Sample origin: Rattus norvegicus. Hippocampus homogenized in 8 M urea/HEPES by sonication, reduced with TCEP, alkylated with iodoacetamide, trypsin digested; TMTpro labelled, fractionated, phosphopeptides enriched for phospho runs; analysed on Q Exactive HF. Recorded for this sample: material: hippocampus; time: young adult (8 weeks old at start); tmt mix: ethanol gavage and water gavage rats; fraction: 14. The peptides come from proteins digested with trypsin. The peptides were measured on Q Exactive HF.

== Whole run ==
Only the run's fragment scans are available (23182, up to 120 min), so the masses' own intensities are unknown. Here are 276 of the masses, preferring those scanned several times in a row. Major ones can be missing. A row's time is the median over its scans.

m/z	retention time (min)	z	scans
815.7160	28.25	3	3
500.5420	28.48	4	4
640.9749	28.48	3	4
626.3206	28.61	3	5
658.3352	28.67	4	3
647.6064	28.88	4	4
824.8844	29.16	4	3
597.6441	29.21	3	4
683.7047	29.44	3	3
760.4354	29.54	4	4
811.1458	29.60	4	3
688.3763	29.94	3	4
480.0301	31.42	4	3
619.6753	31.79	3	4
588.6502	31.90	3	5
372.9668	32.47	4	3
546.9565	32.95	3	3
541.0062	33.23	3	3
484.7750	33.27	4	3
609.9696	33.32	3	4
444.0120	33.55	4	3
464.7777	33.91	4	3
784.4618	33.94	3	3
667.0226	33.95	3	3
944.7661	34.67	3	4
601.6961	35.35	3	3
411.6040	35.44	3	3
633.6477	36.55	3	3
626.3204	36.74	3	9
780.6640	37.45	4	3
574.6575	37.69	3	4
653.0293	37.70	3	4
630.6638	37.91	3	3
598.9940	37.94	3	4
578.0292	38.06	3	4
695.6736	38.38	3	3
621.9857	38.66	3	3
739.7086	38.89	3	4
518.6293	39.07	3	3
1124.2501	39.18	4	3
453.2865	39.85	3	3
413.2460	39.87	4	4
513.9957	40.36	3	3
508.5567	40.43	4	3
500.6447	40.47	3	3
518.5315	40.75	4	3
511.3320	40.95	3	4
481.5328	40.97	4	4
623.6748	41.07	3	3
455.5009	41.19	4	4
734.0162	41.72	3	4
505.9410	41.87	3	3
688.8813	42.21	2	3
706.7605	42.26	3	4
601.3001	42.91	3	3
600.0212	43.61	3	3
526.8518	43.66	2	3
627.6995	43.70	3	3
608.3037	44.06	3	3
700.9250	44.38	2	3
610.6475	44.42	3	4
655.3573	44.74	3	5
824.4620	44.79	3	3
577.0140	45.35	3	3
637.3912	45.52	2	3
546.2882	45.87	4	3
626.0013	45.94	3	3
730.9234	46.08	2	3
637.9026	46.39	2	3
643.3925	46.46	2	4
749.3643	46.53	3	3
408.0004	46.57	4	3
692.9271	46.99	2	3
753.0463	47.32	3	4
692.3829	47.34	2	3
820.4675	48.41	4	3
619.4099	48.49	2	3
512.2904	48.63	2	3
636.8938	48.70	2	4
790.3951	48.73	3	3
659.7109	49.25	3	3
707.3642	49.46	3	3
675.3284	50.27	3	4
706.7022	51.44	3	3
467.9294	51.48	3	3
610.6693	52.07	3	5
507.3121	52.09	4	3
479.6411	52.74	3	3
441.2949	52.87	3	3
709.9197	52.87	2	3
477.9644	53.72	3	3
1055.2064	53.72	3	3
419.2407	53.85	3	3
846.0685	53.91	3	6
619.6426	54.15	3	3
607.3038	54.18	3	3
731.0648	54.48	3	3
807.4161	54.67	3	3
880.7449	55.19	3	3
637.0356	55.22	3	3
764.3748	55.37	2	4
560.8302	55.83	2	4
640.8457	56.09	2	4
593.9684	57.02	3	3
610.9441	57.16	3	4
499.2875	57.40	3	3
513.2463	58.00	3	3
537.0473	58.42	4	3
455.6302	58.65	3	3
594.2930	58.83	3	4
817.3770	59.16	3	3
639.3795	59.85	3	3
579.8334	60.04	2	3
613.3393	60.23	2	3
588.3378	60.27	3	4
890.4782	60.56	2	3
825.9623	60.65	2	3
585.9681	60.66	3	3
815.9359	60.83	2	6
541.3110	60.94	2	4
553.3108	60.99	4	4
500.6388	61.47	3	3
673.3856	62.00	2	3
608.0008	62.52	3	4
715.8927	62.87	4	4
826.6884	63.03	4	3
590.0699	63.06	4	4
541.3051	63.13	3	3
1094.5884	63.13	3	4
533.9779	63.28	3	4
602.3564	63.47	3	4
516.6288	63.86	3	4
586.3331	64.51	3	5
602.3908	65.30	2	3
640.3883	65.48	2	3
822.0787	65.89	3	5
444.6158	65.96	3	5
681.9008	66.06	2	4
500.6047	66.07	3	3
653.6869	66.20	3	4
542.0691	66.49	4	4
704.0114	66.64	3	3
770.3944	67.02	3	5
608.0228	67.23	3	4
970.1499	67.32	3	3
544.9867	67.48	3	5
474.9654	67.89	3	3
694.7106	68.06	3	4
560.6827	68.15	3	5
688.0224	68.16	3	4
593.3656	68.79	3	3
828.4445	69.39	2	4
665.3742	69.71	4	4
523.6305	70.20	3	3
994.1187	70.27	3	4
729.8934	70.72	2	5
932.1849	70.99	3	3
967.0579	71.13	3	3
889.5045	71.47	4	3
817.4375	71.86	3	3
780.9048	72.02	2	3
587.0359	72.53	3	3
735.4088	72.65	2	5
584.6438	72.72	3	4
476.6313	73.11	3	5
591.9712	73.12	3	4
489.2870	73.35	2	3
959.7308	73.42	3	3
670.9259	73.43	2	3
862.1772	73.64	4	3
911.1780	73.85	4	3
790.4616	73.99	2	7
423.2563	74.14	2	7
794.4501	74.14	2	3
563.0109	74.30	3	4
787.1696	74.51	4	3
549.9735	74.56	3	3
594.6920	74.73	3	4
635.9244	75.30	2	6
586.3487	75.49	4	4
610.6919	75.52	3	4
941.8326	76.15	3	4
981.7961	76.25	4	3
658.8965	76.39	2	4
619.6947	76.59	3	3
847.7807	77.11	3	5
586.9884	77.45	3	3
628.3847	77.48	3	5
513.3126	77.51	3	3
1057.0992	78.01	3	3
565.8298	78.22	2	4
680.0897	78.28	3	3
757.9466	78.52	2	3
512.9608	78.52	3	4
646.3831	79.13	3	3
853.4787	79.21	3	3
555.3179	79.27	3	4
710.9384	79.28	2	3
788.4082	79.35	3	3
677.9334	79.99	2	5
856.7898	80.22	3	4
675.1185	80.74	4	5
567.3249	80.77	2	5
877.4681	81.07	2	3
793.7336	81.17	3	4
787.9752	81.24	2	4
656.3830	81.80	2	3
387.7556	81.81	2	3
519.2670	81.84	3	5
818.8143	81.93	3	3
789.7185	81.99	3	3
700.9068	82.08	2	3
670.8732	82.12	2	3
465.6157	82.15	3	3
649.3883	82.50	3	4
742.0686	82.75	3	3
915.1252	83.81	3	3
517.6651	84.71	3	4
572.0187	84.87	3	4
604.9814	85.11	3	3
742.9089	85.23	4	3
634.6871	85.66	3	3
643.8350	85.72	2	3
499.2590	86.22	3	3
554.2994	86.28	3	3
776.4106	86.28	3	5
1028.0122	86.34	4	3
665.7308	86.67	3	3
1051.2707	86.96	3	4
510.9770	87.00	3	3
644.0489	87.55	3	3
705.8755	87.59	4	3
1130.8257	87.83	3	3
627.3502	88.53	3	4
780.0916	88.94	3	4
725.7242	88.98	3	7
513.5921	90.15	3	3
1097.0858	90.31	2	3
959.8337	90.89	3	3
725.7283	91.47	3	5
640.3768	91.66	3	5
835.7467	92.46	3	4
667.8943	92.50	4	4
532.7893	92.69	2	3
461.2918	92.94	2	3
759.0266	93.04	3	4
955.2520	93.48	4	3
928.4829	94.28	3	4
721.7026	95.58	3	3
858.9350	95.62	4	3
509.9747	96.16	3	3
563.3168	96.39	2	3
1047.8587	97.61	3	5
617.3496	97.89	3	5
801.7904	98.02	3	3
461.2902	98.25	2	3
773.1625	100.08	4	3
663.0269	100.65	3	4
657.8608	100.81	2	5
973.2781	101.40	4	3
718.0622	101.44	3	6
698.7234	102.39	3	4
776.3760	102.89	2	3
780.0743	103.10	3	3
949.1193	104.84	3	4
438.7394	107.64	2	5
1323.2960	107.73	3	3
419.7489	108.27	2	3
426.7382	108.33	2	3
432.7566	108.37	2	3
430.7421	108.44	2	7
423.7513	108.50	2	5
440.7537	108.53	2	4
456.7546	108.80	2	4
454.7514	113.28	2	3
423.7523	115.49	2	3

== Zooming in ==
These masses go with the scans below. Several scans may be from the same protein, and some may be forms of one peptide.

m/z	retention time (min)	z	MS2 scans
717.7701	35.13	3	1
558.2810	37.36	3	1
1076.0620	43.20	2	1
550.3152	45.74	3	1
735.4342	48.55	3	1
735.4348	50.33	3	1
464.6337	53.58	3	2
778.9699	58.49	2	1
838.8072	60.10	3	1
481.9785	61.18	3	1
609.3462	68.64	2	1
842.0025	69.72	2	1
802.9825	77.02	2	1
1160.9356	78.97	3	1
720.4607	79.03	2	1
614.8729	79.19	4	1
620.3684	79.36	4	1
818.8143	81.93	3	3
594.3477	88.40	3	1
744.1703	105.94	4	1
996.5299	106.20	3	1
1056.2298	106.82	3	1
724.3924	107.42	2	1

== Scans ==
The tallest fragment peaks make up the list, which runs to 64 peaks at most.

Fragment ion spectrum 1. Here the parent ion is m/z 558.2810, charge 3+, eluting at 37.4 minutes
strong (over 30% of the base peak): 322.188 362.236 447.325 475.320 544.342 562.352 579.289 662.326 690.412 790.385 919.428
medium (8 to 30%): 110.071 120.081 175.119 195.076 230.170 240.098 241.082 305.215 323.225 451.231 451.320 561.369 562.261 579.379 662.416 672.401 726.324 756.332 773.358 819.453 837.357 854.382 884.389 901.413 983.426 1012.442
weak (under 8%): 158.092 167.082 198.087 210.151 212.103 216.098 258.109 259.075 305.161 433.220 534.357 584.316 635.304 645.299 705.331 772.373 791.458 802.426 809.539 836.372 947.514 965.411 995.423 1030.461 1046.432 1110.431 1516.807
Peak annotations: 175.119 [y1] | 322.188 [y2] | 451.231 [y3] | 579.289 [y4] | 726.324 [y5] | 854.382 [y6] | 983.426 [y7] | 362.236 [b1] | 475.320 [b2] | 562.352 [b3] | 690.412 [b4] | 819.453 [b5] | 947.514 [b6] | 158.092 [y1-NH3] | 305.161 [y2-NH3] | 433.220 [y3-H2O] | 562.261 [y4-NH3] | 662.326 [y5-CH4SO] | 790.385 [y6-CH4SO] | 836.372 [y6-H2O] | 837.357 [y6-NH3] | 919.428 [y7-CH4SO] | 965.411 [y7-H2O] | 544.342 [b3-H2O] | 672.401 [b4-H2O] | 802.426 [b5-NH3] | 447.325 [a2] | 534.357 [a3] | 662.416 [a4] | 791.458 [a5] | 198.087 [internal-SQ-H2O] | 216.098 [internal-SQ] | 240.098 [internal-QE-H2O] | 258.109 [internal-QE] | 120.081 [F immonium] | 305.215 [cleaved tag]
Best hit: (+304.21)-GISQEQM(+15.99)QEFR
Certainty: confident, 99%
Protein: Alpha-actinin-4 (Actn4, Q9QXQ0)

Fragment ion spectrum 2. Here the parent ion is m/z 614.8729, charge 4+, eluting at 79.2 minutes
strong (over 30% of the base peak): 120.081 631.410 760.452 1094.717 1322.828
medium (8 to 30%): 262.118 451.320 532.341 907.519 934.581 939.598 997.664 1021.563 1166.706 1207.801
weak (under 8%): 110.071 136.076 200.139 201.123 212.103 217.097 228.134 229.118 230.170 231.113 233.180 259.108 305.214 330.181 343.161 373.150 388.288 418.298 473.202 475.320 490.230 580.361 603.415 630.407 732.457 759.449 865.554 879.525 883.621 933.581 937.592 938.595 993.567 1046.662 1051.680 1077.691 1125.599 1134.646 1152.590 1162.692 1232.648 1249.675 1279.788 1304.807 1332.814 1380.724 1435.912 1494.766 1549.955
Peak annotations: 451.320 [y1] | 883.621 [y2] | 997.664 [y3] | 1094.717 [y4] | 1207.801 [y5] | 1322.828 [y6] | 1435.912 [y7] | 1549.955 [y8] | 418.298 [b1] | 475.320 [b2] | 532.341 [b3] | 631.410 [b4] | 760.452 [b5] | 907.519 [b6] | 1021.563 [b7] | 1134.646 [b8] | 1249.675 [b9] | 1077.691 [y4-NH3] | 1304.807 [y6-H2O] | 1232.648 [b9-NH3] | 603.415 [a4] | 732.457 [a5] | 879.525 [a6] | 993.567 [a7] | 200.139 [internal-NI-CO] | 201.123 [internal-VE-CO] | 212.103 [internal-PN] | 228.134 [internal-NI] | 229.118 [internal-VE] | 262.118 [internal-FN] | 343.161 [internal-NID] | 490.230 [internal-VEFN] | 120.081 [F immonium] | 305.214 [cleaved tag]
Best hit: (+304.21)-LGGVEFNIDLPNK(+304.21)K(+304.21)
Certainty: confident, 99%
Protein: Copper transport protein ATOX1 (Atox1, Q9WUC4)

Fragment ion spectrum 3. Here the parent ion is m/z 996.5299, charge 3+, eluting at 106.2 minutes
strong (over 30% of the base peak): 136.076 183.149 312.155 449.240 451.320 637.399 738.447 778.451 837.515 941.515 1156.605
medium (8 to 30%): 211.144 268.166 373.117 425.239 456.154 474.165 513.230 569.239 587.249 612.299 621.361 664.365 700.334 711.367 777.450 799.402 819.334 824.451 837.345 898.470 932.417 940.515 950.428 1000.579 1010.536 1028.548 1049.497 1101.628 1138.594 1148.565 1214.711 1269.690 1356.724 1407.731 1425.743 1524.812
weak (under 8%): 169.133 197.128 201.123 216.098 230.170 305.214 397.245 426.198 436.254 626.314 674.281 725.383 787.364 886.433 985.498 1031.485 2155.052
Peak annotations: 451.320 [y1] | 637.399 [y2] | 738.447 [y3] | 837.515 [y4] | 1000.579 [y5] | 1101.628 [y6] | 1214.711 [y7] | 837.345 [b7] | 950.428 [b8] | 1049.497 [b9] | 1148.565 [b10] | 819.334 [b7-H2O] | 932.417 [b8-H2O] | 1031.485 [b9-H2O] | 169.133 [internal-PV-CO] | 197.128 [internal-PV] | 201.123 [internal-VT] | 312.155 [internal-PVD] | 373.117 [internal-PDC(+57.02)] | 425.239 [internal-PVDI] | 426.198 [internal-NPVD] | 474.165 [internal-PDC(+57.02)T] | 587.249 [internal-PDC(+57.02)TI] | 700.334 [internal-PDC(+57.02)TII] | 136.076 [Y immonium] | 305.214 [cleaved tag]
Best hit: YSPDC(+57.02)TIIVVSNPVDILTYVTWK(+304.21)
Certainty: confident, 99%
Protein: L-lactate dehydrogenase B chain (Ldhb, P42123)

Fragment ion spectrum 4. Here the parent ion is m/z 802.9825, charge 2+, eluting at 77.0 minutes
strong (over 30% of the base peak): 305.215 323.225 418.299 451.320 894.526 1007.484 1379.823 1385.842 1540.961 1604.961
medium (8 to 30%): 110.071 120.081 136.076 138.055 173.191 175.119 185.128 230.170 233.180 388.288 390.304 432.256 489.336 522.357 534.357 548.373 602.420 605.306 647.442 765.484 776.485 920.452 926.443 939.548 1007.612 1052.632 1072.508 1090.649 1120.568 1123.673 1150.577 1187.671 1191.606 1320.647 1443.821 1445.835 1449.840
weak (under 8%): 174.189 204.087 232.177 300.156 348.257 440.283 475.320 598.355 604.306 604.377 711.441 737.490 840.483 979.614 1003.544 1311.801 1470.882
Peak annotations: 451.320 [y1] | 598.355 [y2] | 711.441 [y3] | 840.483 [y4] | 1003.544 [y5] | 1187.671 [y7] | 418.299 [b1] | 489.336 [b2] | 602.420 [b3] | 765.484 [b4] | 894.526 [b5] | 1007.612 [b6] | 534.357 [y2-CH4SO] | 647.442 [y3-CH4SO] | 776.485 [y4-CH4SO] | 939.548 [y5-CH4SO] | 1052.632 [y6-CH4SO] | 1123.673 [y7-CH4SO] | 1090.649 [b7-CH4SO] | 390.304 [a1] | 737.490 [a4] | 979.614 [a6] | 1604.961 [precursor] | 136.076 [Y immonium] | 305.215 [cleaved tag]
Best hit: (+304.21)-IALYELM(+15.99)K(+304.21)
Certainty: confident, 99%
Protein: CLIP-associating protein 2 (Clasp2, Q99JD4)

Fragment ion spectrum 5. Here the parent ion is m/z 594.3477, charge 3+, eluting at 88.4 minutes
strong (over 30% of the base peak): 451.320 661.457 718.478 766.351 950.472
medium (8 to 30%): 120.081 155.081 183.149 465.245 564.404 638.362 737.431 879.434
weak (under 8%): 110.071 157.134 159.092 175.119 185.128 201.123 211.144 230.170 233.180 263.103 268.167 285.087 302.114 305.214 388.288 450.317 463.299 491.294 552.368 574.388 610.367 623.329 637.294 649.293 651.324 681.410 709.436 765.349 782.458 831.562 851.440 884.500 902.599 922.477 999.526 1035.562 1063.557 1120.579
Peak annotations: 451.320 [y1] | 564.404 [y2] | 661.457 [y3] | 718.478 [y4] | 831.562 [y5] | 902.599 [y6] | 465.245 [b1] | 651.324 [b2] | 766.351 [b3] | 879.434 [b4] | 950.472 [b5] | 1063.557 [b6] | 1120.579 [b7] | 623.329 [a2] | 851.440 [a4] | 922.477 [a5] | 1035.562 [a6] | 155.081 [internal-GP] | 157.134 [internal-IA-CO] | 183.149 [internal-PL-CO] | 185.128 [internal-IA] | 211.144 [internal-PL] | 268.167 [internal-LGP] | 302.114 [internal-WD] | 159.092 [W immonium] | 305.214 [cleaved tag]
Best hit: (+304.21)-C(+57.02)WDIALGPLK(+304.21)
Certainty: confident, 99%
Protein: ER membrane protein complex subunit 4 (Emc4, A6HP48)
Further peaks fit a co-eluting peptide: (+304.21)-WFVFDTETK(+304.21) (3+, m/z 594.33): 552.368 [y2] | 638.362 [b2] | 681.410 [y3] | 737.431 [b3] | 782.458 [y4] | 884.500 [b4] | 999.526 [b5]

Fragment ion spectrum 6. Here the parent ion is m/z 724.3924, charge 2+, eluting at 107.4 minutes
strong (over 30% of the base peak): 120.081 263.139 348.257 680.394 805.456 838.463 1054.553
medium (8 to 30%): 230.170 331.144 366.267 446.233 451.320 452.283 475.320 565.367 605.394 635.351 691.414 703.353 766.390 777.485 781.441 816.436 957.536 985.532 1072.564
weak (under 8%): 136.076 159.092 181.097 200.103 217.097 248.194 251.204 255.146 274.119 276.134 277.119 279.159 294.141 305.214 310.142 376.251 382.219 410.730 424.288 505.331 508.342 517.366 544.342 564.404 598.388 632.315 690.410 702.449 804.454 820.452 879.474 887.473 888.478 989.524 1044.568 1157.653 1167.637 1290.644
Peak annotations: 263.139 [y2] | 452.283 [b1] | 565.367 [b2] | 680.394 [b3] | 781.441 [b4] | 838.463 [b5] | 985.532 [b6] | 1072.564 [b7] | 820.452 [b5-H2O] | 1054.553 [b7-H2O] | 1167.637 [b8-H2O] | 424.288 [a1] | 957.536 [a6] | 1044.568 [a7] | 120.081 [F immonium] | 305.214 [cleaved tag]
Best hit: (+304.21)-FIDTGFSLPF
Certainty: confident, 99%
Protein: NEDD4-like E3 ubiquitin-protein ligase WWP1 (Wwp1, F7FIK1)

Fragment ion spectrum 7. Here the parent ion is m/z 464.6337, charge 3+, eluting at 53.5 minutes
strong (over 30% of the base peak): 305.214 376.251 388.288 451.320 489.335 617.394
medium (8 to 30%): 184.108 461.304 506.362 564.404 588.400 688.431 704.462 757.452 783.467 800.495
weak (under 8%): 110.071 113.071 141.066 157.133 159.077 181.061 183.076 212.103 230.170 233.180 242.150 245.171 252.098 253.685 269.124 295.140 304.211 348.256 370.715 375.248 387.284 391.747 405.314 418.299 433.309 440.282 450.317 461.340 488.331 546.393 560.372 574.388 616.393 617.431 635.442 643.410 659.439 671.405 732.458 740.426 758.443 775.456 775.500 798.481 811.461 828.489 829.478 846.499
Peak annotations: nothing assigned
Best hit: no confident match

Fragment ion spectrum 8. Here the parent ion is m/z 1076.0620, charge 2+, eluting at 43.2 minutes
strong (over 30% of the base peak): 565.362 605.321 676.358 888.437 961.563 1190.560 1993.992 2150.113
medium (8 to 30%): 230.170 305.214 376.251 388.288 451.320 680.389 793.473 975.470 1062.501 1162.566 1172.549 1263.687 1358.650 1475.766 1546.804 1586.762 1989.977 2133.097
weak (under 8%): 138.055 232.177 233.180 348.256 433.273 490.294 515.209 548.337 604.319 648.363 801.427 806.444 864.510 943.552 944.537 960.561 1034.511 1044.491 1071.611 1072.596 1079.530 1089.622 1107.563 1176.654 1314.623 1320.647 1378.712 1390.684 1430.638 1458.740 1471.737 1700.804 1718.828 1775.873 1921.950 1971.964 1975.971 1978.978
Peak annotations: 451.320 [y1] | 565.362 [y2] | 680.389 [y3] | 793.473 [y4] | 864.510 [y5] | 961.563 [y6] | 1089.622 [y7] | 1176.654 [y8] | 1263.687 [y9] | 1378.712 [y10] | 1475.766 [y11] | 1546.804 [y12] | 1775.873 [y15] | 376.251 [b1] | 433.273 [b2] | 490.294 [b3] | 605.321 [b4] | 676.358 [b5] | 888.437 [b7] | 975.470 [b8] | 1062.501 [b9] | 1190.560 [b10] | 1358.650 [b12] | 1471.737 [b13] | 1586.762 [b14] | 1700.804 [b15] | 548.337 [y2-NH3] | 943.552 [y6-H2O] | 944.537 [y6-NH3] | 1071.611 [y7-H2O] | 1072.596 [y7-NH3] | 1458.740 [y11-NH3] | 1044.491 [b9-H2O] | 1172.549 [b10-H2O] | 348.256 [a1] | 648.363 [a5] | 1034.511 [a9] | 1162.566 [a10] | 515.209 [internal-PDSSQ] | 305.214 [cleaved tag]
Best hit: (+304.21)-AGGDAPDSSQPALDNK(+304.21)
Certainty: confident, 99%
Protein: CLIP-associating protein 2 (Clasp2, Q99JD4)

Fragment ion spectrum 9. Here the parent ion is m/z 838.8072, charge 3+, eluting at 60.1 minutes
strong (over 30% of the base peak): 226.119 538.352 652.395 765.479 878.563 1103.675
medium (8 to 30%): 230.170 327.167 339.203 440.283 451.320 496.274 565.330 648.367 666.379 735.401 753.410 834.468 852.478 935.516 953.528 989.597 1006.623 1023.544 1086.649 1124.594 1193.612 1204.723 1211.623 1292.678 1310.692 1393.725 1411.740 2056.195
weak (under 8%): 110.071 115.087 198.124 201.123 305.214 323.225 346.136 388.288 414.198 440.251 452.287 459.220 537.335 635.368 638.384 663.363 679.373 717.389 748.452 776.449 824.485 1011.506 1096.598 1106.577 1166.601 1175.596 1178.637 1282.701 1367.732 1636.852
Peak annotations: 451.320 [y1] | 538.352 [y2] | 652.395 [y3] | 765.479 [y4] | 878.563 [y5] | 1006.623 [y6] | 1103.675 [y7] | 1204.723 [y8] | 1023.544 [b7] | 1124.594 [b8] | 1211.623 [b9] | 1310.692 [b10] | 1411.740 [b11] | 1636.852 [b13] | 635.368 [y3-NH3] | 748.452 [y4-NH3] | 989.597 [y6-NH3] | 1086.649 [y7-NH3] | 1106.577 [b8-H2O] | 1193.612 [b9-H2O] | 1292.678 [b10-H2O] | 1393.725 [b11-H2O] | 1096.598 [a8] | 1282.701 [a10] | 198.124 [internal-PQ-CO] | 201.123 [internal-VT] | 226.119 [internal-PQ] | 327.167 [internal-TPQ] | 339.203 [internal-PQI] | 346.136 [internal-SGSN] | 440.251 [internal-TPQI] | 452.287 [internal-PQII] | 305.214 [cleaved tag]
Best hit: (+304.21)-LSGSNPYTSVTPQIINSK(+304.21)
Certainty: confident, 99%
Protein: Alpha-actinin-4 (Actn4, Q9QXQ0)

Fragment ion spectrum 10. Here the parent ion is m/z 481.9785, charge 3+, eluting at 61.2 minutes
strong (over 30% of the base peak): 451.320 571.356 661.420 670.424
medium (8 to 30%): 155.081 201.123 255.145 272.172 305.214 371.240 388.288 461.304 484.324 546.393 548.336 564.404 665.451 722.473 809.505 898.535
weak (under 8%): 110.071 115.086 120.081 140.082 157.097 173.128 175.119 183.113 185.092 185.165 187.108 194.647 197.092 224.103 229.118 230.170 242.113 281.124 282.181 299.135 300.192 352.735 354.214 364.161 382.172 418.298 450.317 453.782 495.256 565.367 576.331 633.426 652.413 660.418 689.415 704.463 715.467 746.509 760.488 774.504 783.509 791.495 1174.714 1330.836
Peak annotations: 175.119 [y1] | 272.172 [y2] | 371.240 [y3] | 484.324 [y4] | 571.356 [y5] | 670.424 [y6] | 783.509 [y7] | 898.535 [y8] | 1330.836 [y9] | 546.393 [b2] | 661.420 [b3] | 774.504 [b4] | 255.145 [y2-NH3] | 354.214 [y3-NH3] | 652.413 [y6-H2O] | 633.426 [a3] | 746.509 [a4] | 173.128 [internal-SL-CO] | 183.113 [internal-SL-H2O] | 187.108 [internal-VS] | 201.123 [internal-SL] | 229.118 [internal-DI] | 282.181 [internal-IVS-H2O] | 300.192 [internal-IVS] | 548.336 [internal-K(+304.21)D] | 760.488 [internal-K(+304.21)DIV] | 305.214 [cleaved tag]
Best hit: LK(+304.21)DIVSLVPR
Certainty: confident, 99%
Protein: Fatty acid CoA ligase Acsl3 (Acsl3, Q63151)

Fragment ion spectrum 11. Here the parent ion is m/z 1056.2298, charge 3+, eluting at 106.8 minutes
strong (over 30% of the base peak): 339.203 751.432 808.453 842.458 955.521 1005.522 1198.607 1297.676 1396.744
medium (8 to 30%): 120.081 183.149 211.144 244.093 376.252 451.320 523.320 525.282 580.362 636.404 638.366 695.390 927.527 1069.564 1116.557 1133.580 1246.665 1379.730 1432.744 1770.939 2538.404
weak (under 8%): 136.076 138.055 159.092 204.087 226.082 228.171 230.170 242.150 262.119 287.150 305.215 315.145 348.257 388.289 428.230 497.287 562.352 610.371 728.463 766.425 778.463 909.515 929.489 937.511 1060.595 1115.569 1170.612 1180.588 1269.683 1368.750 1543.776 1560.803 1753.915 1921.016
Peak annotations: 451.320 [y1] | 580.362 [y2] | 695.390 [y3] | 842.458 [y4] | 1005.522 [y5] | 1133.580 [y6] | 1246.665 [y7] | 1432.744 [y8] | 1560.803 [y9] | 1770.939 [y11] | 376.252 [b1] | 523.320 [b2] | 636.404 [b3] | 751.432 [b4] | 808.453 [b5] | 955.521 [b6] | 1069.564 [b7] | 1198.607 [b8] | 1297.676 [b9] | 1396.744 [b10] | 1921.016 [b14] | 562.352 [y2-H2O] | 1115.569 [y6-H2O] | 1116.557 [y6-NH3] | 1543.776 [y9-NH3] | 1753.915 [y11-NH3] | 937.511 [b6-H2O] | 1180.588 [b8-H2O] | 348.257 [a1] | 927.527 [a6] | 1170.612 [a8] | 1269.683 [a9] | 1368.750 [a10] | 183.149 [internal-PL-CO] | 211.144 [internal-PL] | 226.082 [internal-NE-H2O] | 242.150 [internal-LQ] | 244.093 [internal-NE] | 262.119 [internal-FN] | 287.150 [internal-QW-CO] | 315.145 [internal-QW] | 339.203 [internal-PLQ] | 428.230 [internal-LQW] | 525.282 [internal-PLQW] | 638.366 [internal-PLQWL] | 766.425 [internal-PLQWLQ] | 120.081 [F immonium] | 136.076 [Y immonium] | 159.092 [W immonium] | 305.215 [cleaved tag]
Best hit: (+304.21)-AFLDGFNEVVPLQWLQYFDEK(+304.21)
Certainty: confident, 99%
Protein: NEDD4-like E3 ubiquitin-protein ligase WWP1 (Wwp1, F7FIK1)

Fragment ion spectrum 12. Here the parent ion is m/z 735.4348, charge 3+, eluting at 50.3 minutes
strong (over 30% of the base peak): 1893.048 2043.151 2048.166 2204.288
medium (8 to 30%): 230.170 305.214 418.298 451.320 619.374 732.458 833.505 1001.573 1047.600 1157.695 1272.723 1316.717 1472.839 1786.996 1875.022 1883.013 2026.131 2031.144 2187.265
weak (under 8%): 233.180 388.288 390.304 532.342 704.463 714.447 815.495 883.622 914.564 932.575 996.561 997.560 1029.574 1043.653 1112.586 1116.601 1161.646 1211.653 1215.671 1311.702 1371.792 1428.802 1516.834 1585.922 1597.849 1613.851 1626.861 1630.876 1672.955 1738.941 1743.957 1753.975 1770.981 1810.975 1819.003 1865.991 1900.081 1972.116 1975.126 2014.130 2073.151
Peak annotations: 451.320 [y1] | 883.622 [y2] | 1043.653 [y3] | 1157.695 [y4] | 1272.723 [y5] | 1371.792 [y6] | 1472.839 [y7] | 1585.922 [y8] | 1672.955 [y9] | 1786.996 [y10] | 418.298 [b1] | 532.342 [b2] | 619.374 [b3] | 732.458 [b4] | 833.505 [b5] | 932.575 [b6] | 1047.600 [b7] | 1161.646 [b8] | 1753.975 [b10] | 714.447 [b4-H2O] | 815.495 [b5-H2O] | 914.564 [b6-H2O] | 390.304 [a1] | 704.463 [a4] | 2204.288 [precursor] | 305.214 [cleaved tag]
Best hit: (+304.21)-INSITVDNC(+57.02)K(+304.21)K(+304.21)
Certainty: confident, 99%
Protein: Adenylyl cyclase-associated protein 1 (Cap1, Q08163)

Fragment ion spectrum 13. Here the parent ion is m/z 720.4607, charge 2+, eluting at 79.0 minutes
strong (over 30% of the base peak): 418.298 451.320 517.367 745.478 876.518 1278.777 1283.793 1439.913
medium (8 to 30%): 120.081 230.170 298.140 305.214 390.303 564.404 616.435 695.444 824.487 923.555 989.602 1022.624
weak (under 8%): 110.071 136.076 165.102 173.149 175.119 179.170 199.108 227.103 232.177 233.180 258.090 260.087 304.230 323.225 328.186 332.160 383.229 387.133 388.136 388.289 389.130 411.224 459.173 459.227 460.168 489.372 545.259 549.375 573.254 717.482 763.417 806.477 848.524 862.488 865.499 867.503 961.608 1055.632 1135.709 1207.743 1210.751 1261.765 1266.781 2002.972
Peak annotations: 451.320 [y1] | 564.404 [y2] | 695.444 [y3] | 824.487 [y4] | 923.555 [y5] | 1022.624 [y6] | 418.298 [b1] | 517.367 [b2] | 616.435 [b3] | 745.478 [b4] | 876.518 [b5] | 989.602 [b6] | 806.477 [y4-H2O] | 390.303 [a1] | 489.372 [a2] | 717.482 [a4] | 848.524 [a5] | 961.608 [a6] | 1439.913 [precursor] | 328.186 [internal-VVE] | 459.227 [internal-VVEM] | 305.214 [cleaved tag]
Best hit: (+304.21)-IVVEMIK(+304.21)
Certainty: confident, 99%
Protein: Exportin-5 (Xpo5, A0A8I6AKL8)

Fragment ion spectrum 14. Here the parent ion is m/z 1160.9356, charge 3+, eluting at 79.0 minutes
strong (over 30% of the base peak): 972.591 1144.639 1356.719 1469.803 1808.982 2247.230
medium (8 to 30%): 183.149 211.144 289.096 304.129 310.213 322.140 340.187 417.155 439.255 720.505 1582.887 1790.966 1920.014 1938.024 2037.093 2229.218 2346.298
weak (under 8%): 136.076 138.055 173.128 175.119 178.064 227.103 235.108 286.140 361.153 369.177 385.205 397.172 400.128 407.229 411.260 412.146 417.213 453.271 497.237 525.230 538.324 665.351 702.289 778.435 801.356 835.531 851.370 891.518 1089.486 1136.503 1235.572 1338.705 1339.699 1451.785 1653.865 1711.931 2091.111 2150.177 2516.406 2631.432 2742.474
Peak annotations: 175.119 [y1] | 720.505 [y3] | 835.531 [y4] | 972.591 [y5] | 1144.639 [y7] | 1356.719 [y9] | 1469.803 [y10] | 1582.887 [y11] | 1711.931 [y12] | 1808.982 [y13] | 1938.024 [y14] | 2037.093 [y15] | 2150.177 [y16] | 2247.230 [y17] | 2346.298 [y18] | 2516.406 [y20] | 235.108 [b2] | 322.140 [b3] | 851.370 [b7] | 1653.865 [b27^2] | 1338.705 [y9-H2O] | 1339.699 [y9-NH3] | 1451.785 [y10-H2O] | 1790.966 [y13-H2O] | 1920.014 [y14-H2O] | 2229.218 [y17-H2O] | 304.129 [b3-H2O] | 417.213 [b4-H2O] | 183.149 [internal-PI-CO] | 211.144 [internal-PI] | 227.103 [internal-EP] | 289.096 [internal-C(+57.02)Q] | 310.213 [internal-IVP] | 340.187 [internal-PEI] | 361.153 [internal-SIC(+57.02)] | 417.155 [internal-C(+57.02)QQ] | 439.255 [internal-PIVE] | 453.271 [internal-PEIL] | 665.351 [internal-PIVEPE] | 136.076 [Y immonium]
Best hit: YASIC(+57.02)QQNGIVPIVEPEILPDGDHDLK(+304.21)R
Certainty: fairly confident, 90%
Protein: Fructose-bisphosphate aldolase A (Aldoa, P05065) (or a close relative)

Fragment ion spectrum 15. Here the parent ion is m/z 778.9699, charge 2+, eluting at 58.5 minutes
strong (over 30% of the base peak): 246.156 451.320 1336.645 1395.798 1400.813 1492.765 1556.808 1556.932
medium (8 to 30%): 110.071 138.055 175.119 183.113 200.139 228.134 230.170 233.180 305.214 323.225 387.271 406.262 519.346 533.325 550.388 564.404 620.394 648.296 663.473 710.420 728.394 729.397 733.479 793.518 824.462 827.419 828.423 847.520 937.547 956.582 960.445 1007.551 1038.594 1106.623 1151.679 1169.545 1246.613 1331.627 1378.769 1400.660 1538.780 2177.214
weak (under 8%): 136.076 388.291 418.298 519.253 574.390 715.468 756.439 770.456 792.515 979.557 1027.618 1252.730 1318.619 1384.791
Peak annotations: 451.320 [y1] | 550.388 [y2] | 710.420 [y3] | 824.462 [y4] | 937.547 [y5] | 1038.594 [y6] | 1151.679 [y7] | 406.262 [b1] | 519.346 [b2] | 620.394 [b3] | 733.479 [b4] | 847.520 [b5] | 1007.551 [b6] | 1106.623 [b7] | 715.468 [b4-H2O] | 979.557 [a6] | 770.456 [precursor-NH3^2] | 1556.932 [precursor] | 305.214 [cleaved tag]
Best hit: (+304.21)-TITINC(+57.02)VK(+304.21)
Certainty: confident, 99%
Protein: RCR-type E3 ubiquitin transferase (Mycbp2, A0A8I6A2N3)

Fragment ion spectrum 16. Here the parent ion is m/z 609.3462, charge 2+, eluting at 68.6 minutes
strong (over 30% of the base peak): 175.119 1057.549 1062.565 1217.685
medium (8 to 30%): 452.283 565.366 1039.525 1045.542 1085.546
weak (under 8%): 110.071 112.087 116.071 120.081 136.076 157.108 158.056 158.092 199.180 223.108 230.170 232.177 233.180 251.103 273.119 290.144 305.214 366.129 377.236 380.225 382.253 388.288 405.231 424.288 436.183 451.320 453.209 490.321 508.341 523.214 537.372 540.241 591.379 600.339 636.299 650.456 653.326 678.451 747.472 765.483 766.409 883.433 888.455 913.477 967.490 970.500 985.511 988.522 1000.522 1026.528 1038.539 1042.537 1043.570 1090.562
Peak annotations: 175.119 [y1] | 290.144 [y2] | 453.209 [y3] | 540.241 [y4] | 653.326 [y5] | 766.409 [y6] | 452.283 [b1] | 565.366 [b2] | 678.451 [b3] | 765.483 [b4] | 1043.570 [b6] | 157.108 [y1-H2O] | 158.092 [y1-NH3] | 273.119 [y2-NH3] | 436.183 [y3-NH3] | 523.214 [y4-NH3] | 636.299 [y5-NH3] | 747.472 [b4-H2O] | 424.288 [a1] | 537.372 [a2] | 650.456 [a3] | 600.339 [precursor-H2O^2] | 1217.685 [precursor] | 366.129 [internal-SYD] | 112.087 [R-NH3 immonium] | 120.081 [F immonium] | 136.076 [Y immonium] | 305.214 [cleaved tag]
Best hit: (+304.21)-FLISYDR
Certainty: confident, 99%
Protein: Phosphatidylinositol 5-phosphate 4-kinase type-2 gamma (Pip4k2c, O88370)

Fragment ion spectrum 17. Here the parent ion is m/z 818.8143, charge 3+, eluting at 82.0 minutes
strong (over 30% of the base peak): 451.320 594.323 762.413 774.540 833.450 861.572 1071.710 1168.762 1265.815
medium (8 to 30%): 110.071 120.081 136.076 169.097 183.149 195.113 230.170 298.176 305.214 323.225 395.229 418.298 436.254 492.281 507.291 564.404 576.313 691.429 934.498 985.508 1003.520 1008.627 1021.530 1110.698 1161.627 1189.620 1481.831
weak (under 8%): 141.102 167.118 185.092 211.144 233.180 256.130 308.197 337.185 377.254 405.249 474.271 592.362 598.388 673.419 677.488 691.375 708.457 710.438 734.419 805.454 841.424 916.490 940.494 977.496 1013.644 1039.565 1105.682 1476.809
Peak annotations: 451.320 [y1] | 564.404 [y2] | 677.488 [y3] | 774.540 [y4] | 861.572 [y5] | 1071.710 [y7] | 1168.762 [y8] | 1265.815 [y9] | 436.254 [b1] | 507.291 [b2] | 594.323 [b3] | 691.375 [b4] | 762.413 [b5] | 833.450 [b6] | 934.498 [b7] | 1021.530 [b8] | 1189.620 [b10] | 708.457 [y11-H2O^2] | 576.313 [b3-H2O] | 916.490 [b7-H2O] | 1003.520 [b8-H2O] | 734.419 [a5] | 805.454 [a6] | 1161.627 [a10] | 141.102 [internal-PA-CO] | 167.118 [internal-PP-CO] | 169.097 [internal-PA] | 183.149 [internal-PI-CO] | 185.092 [internal-SP] | 195.113 [internal-PP] | 211.144 [internal-PI] | 256.130 [internal-ASP] | 298.176 [internal-PIS] | 308.197 [internal-PPI] | 395.229 [internal-PPIS] | 405.249 [internal-PPPI] | 492.281 [internal-PPPIS] | 305.214 [cleaved tag]
Best hit: (+304.21)-MASPAATSPAPPPISPIIK(+304.21)
Certainty: confident, 99%
Protein: Cdc42 effector protein 1 (Cdc42ep1, A1A5P0)

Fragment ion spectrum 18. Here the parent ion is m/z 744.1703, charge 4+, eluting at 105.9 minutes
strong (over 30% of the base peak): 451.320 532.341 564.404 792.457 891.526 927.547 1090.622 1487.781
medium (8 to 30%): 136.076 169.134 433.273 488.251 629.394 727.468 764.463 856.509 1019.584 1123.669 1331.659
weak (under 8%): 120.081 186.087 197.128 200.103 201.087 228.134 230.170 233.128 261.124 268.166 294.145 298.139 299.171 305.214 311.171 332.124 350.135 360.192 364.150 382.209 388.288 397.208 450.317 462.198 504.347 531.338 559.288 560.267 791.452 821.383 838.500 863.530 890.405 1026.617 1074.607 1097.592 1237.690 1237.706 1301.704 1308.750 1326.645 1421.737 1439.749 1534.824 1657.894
Peak annotations: 451.320 [y1] | 564.404 [y2] | 727.468 [y3] | 856.509 [y4] | 927.547 [y5] | 1026.617 [y6] | 1123.669 [y7] | 1237.706 [y8] | 1308.750 [y9] | 433.273 [b2] | 532.341 [b3] | 629.394 [b4] | 792.457 [b5] | 891.526 [b6] | 1019.584 [b7] | 1090.622 [b8] | 1237.690 [b9] | 1439.749 [b11] | 838.500 [y4-H2O] | 1421.737 [b11-H2O] | 1534.824 [b12-H2O] | 504.347 [a3] | 764.463 [a5] | 863.530 [a6] | 169.134 [internal-VP-CO] | 186.087 [internal-AN] | 197.128 [internal-VP] | 200.103 [internal-QA] | 201.087 [internal-AE] | 228.134 [internal-VQ] | 233.128 [internal-PY-CO] | 261.124 [internal-PY] | 268.166 [internal-AVP] | 299.171 [internal-VQA] | 311.171 [internal-NPV] | 332.124 [internal-FDS-H2O] | 350.135 [internal-FDS] | 360.192 [internal-VPY] | 364.150 [internal-AEY] | 382.209 [internal-ANPV] | 397.208 [internal-PVAE] | 462.198 [internal-QAFD] | 488.251 [internal-PYVQ] | 559.288 [internal-PYVQA] | 120.081 [F immonium] | 136.076 [Y immonium] | 305.214 [cleaved tag]
Best hit: (+304.21)-GAVPYVQAFDSLLANPVAEYLK(+304.21)
Certainty: confident, 99%
Protein: Adenylyl cyclase-associated protein 1 (Cap1, Q08163)

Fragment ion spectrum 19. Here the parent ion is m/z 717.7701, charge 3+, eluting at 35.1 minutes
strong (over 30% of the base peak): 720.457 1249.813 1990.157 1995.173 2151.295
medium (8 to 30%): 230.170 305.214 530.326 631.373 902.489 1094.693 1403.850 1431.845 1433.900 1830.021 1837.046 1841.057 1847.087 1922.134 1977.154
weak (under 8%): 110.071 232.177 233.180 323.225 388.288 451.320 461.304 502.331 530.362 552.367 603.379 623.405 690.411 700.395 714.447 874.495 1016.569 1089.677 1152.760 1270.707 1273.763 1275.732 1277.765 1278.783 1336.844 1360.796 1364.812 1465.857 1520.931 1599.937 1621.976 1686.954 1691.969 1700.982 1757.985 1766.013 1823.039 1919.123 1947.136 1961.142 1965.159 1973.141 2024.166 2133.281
Peak annotations: 451.320 [y1] | 552.367 [y2] | 623.405 [y3] | 720.457 [y4] | 1152.760 [y5] | 1249.813 [y6] | 1336.844 [y7] | 1433.900 [y8] | 1520.931 [y9] | 1621.976 [y10] | 530.326 [b2] | 631.373 [b3] | 902.489 [b6] | 1431.845 [b8] | 1599.937 [b10] | 1700.982 [b11] | 700.395 [b4-H2O] | 502.331 [a2] | 603.379 [a3] | 874.495 [a6] | 1403.850 [a8] | 2151.295 [precursor] | 714.447 [internal-PSPK(+304.21)] | 305.214 [cleaved tag]
Best hit: (+304.21)-PQTSPSPK(+304.21)PATK(+304.21)
Certainty: confident, 99%
Protein: Adenylyl cyclase-associated protein 1 (Cap1, Q08163)

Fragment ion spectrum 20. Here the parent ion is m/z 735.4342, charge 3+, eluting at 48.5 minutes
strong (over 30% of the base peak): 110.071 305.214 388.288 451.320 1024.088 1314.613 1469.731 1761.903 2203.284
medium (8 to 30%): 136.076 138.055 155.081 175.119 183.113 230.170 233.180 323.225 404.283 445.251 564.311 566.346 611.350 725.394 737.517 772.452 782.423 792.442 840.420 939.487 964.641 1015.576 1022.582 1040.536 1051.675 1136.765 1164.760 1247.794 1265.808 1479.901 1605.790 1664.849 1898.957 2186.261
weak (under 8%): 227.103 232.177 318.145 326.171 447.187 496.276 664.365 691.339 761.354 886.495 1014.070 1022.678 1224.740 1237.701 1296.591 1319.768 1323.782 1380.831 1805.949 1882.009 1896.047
Peak annotations: 451.320 [y1] | 611.350 [y2] | 725.394 [y3] | 840.420 [y4] | 939.487 [y5] | 1040.536 [y6] | 737.517 [b1] | 964.641 [b3] | 1051.675 [b4] | 1164.760 [b5] | 1265.808 [b6] | 1479.901 [b8] | 1247.794 [b6-H2O] | 1136.765 [a5] | 305.214 [cleaved tag]
Best hit: (+304.21)-K(+304.21)INSITVDNC(+57.02)K(+304.21)
Certainty: confident, 99%
Protein: Adenylyl cyclase-associated protein 1 (Cap1, Q08163)

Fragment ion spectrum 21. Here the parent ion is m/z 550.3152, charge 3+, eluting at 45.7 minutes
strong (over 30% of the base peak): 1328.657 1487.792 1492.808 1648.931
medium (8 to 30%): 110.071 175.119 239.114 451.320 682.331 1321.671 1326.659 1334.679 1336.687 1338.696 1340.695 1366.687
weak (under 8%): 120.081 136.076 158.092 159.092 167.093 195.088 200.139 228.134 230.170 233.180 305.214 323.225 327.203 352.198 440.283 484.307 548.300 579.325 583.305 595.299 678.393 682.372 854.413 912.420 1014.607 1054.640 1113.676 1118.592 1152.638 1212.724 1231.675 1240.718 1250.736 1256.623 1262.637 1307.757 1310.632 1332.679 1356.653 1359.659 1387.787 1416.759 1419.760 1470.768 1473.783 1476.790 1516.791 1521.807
Peak annotations: 175.119 [y1] | 595.299 [y4] | 682.331 [y5] | 912.420 [y7] | 484.307 [b3^2] | 1054.640 [b4] | 1240.718 [b5] | 1387.787 [b6] | 158.092 [y1-NH3] | 1212.724 [a5] | 1648.931 [precursor] | 120.081 [F immonium] | 159.092 [W immonium] | 305.214 [cleaved tag]
Best hit: (+304.21)-K(+304.21)TESWFSR
Certainty: fairly confident, 90%
Protein: Protein transport protein sec16 (Sec16a, A0A8I5ZTA3)

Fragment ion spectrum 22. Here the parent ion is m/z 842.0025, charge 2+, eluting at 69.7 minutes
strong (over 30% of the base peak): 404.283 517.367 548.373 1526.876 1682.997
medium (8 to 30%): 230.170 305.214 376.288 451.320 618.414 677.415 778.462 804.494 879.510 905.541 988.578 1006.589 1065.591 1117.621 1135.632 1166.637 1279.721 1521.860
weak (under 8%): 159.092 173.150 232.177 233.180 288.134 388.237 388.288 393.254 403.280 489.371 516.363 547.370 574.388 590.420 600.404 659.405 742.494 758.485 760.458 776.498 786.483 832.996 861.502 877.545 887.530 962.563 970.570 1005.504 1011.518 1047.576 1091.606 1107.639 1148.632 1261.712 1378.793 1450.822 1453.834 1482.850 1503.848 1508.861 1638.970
Peak annotations: 451.320 [y1] | 548.373 [y2] | 677.415 [y3] | 778.462 [y4] | 879.510 [y5] | 1065.591 [y6] | 1166.637 [y7] | 1279.721 [y8] | 404.283 [b1] | 517.367 [b2] | 618.414 [b3] | 804.494 [b4] | 905.541 [b5] | 1006.589 [b6] | 1135.632 [b7] | 659.405 [y3-H2O] | 760.458 [y4-H2O] | 861.502 [y5-H2O] | 1047.576 [y6-H2O] | 1148.632 [y7-H2O] | 1261.712 [y8-H2O] | 600.404 [b3-H2O] | 786.483 [b4-H2O] | 887.530 [b5-H2O] | 988.578 [b6-H2O] | 1117.621 [b7-H2O] | 376.288 [a1] | 489.371 [a2] | 590.420 [a3] | 776.498 [a4] | 877.545 [a5] | 1107.639 [a7] | 832.996 [precursor-H2O^2] | 1682.997 [precursor] | 288.134 [internal-TW] | 159.092 [W immonium] | 305.214 [cleaved tag]
Best hit: (+304.21)-VITWTTEPK(+304.21)
Certainty: confident, 99%
Protein: CLIP-associating protein 2 (Clasp2, Q99JD4)

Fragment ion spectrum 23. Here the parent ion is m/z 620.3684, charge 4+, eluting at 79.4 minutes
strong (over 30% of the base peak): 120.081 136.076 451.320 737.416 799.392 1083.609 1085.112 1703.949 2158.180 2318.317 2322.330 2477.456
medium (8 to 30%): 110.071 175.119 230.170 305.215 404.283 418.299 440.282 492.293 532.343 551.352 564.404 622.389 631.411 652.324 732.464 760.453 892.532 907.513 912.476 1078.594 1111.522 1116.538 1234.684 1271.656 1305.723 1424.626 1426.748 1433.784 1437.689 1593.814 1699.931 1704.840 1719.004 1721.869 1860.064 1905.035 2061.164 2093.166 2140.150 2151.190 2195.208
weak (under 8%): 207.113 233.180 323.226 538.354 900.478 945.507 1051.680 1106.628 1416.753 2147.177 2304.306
Against scan 2, the neutral mass is about 21.98 Da heavier. The peaks in common include that scan's b1, b3, b4, b5, b6 and y1. Shifted by that mass: that scan's b9 to 1271.656.
Peak annotations: 451.320 [y1] | 1719.004 [y9] | 2061.164 [y13] | 418.299 [b1] | 532.343 [b3] | 631.411 [b4] | 760.453 [b5] | 907.513 [b6] | 1271.656 [b9] | 120.081 [F immonium] | 305.215 [cleaved tag]
Best hit: (+304.21)-LGGVEFNIDLPNK(+304.21)K(+304.21), carrying a sodium ion in place of a proton (+21.982 Da) at an undetermined site
Certainty: leaning, 75%
Protein: Copper transport protein ATOX1 (Atox1, Q9WUC4), if the peptide is right

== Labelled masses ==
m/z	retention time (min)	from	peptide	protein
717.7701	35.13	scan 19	(+304.21)-PQTSPSPK(+304.21)PATK(+304.21)	Cap1
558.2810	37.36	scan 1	(+304.21)-GISQEQM(+15.99)QEFR	Actn4
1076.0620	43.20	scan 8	(+304.21)-AGGDAPDSSQPALDNK(+304.21)	Clasp2
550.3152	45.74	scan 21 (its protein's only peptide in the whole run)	(+304.21)-K(+304.21)TESWFSR	Sec16a (rests on one peptide)
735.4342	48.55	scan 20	(+304.21)-K(+304.21)INSITVDNC(+57.02)K(+304.21)	Cap1
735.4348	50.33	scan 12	(+304.21)-INSITVDNC(+57.02)K(+304.21)K(+304.21)	Cap1
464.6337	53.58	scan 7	unknown	-
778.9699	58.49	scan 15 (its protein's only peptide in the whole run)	(+304.21)-TITINC(+57.02)VK(+304.21)	Mycbp2 (rests on one peptide)
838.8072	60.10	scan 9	(+304.21)-LSGSNPYTSVTPQIINSK(+304.21)	Actn4
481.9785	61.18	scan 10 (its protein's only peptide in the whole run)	LK(+304.21)DIVSLVPR	Acsl3 (rests on one peptide)
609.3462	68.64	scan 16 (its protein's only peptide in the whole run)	(+304.21)-FLISYDR	Pip4k2c (rests on one peptide)
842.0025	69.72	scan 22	(+304.21)-VITWTTEPK(+304.21)	Clasp2
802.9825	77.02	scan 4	(+304.21)-IALYELM(+15.99)K(+304.21)	Clasp2
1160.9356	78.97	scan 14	YASIC(+57.02)QQNGIVPIVEPEILPDGDHDLK(+304.21)R	Aldoa (or a close relative)
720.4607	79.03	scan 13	(+304.21)-IVVEMIK(+304.21)	Xpo5
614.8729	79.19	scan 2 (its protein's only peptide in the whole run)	(+304.21)-LGGVEFNIDLPNK(+304.21)K(+304.21)	Atox1 (rests on one peptide)
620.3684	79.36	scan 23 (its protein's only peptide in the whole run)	(+304.21)-LGGVEFNIDLPNK(+304.21)K(+304.21) and a sodium ion in place of a proton (+21.982 Da), position not fixed by the fragments (uncertain)	Atox1, if the peptide is right (rests on one peptide)
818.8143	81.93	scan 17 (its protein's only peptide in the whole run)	(+304.21)-MASPAATSPAPPPISPIIK(+304.21)	Cdc42ep1 (rests on one peptide)
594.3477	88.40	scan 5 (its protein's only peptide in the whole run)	(+304.21)-C(+57.02)WDIALGPLK(+304.21)	Emc4 (rests on one peptide)
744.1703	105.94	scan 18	(+304.21)-GAVPYVQAFDSLLANPVAEYLK(+304.21)	Cap1
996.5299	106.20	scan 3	YSPDC(+57.02)TIIVVSNPVDILTYVTWK(+304.21)	Ldhb
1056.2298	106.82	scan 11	(+304.21)-AFLDGFNEVVPLQWLQYFDEK(+304.21)	Wwp1
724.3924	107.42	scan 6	(+304.21)-FIDTGFSLPF	Wwp1

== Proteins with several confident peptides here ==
- Scans 1 and 9: 2 peptides of Alpha-actinin-4 (Actn4, Q9QXQ0). These scans cover residues 605-622 and 761-771 of its 911 residues.
- Scans 4, 8 and 22: 3 peptides of CLIP-associating protein 2 (Clasp2, Q99JD4). These scans cover residues 817-825, 978-993 and 1071-1078 of its 1286 residues.
- Scans 6 and 11: 2 peptides of NEDD4-like E3 ubiquitin-protein ligase WWP1 (Wwp1, F7FIK1). These scans cover residues 719-728 and 821-841 of its 968 residues.
- Scans 12, 18, 19 and 20: 4 peptides of Adenylyl cyclase-associated protein 1 (Cap1, Q08163). These scans cover residues 38-59, 304-315 and 365-376 of its 474 residues.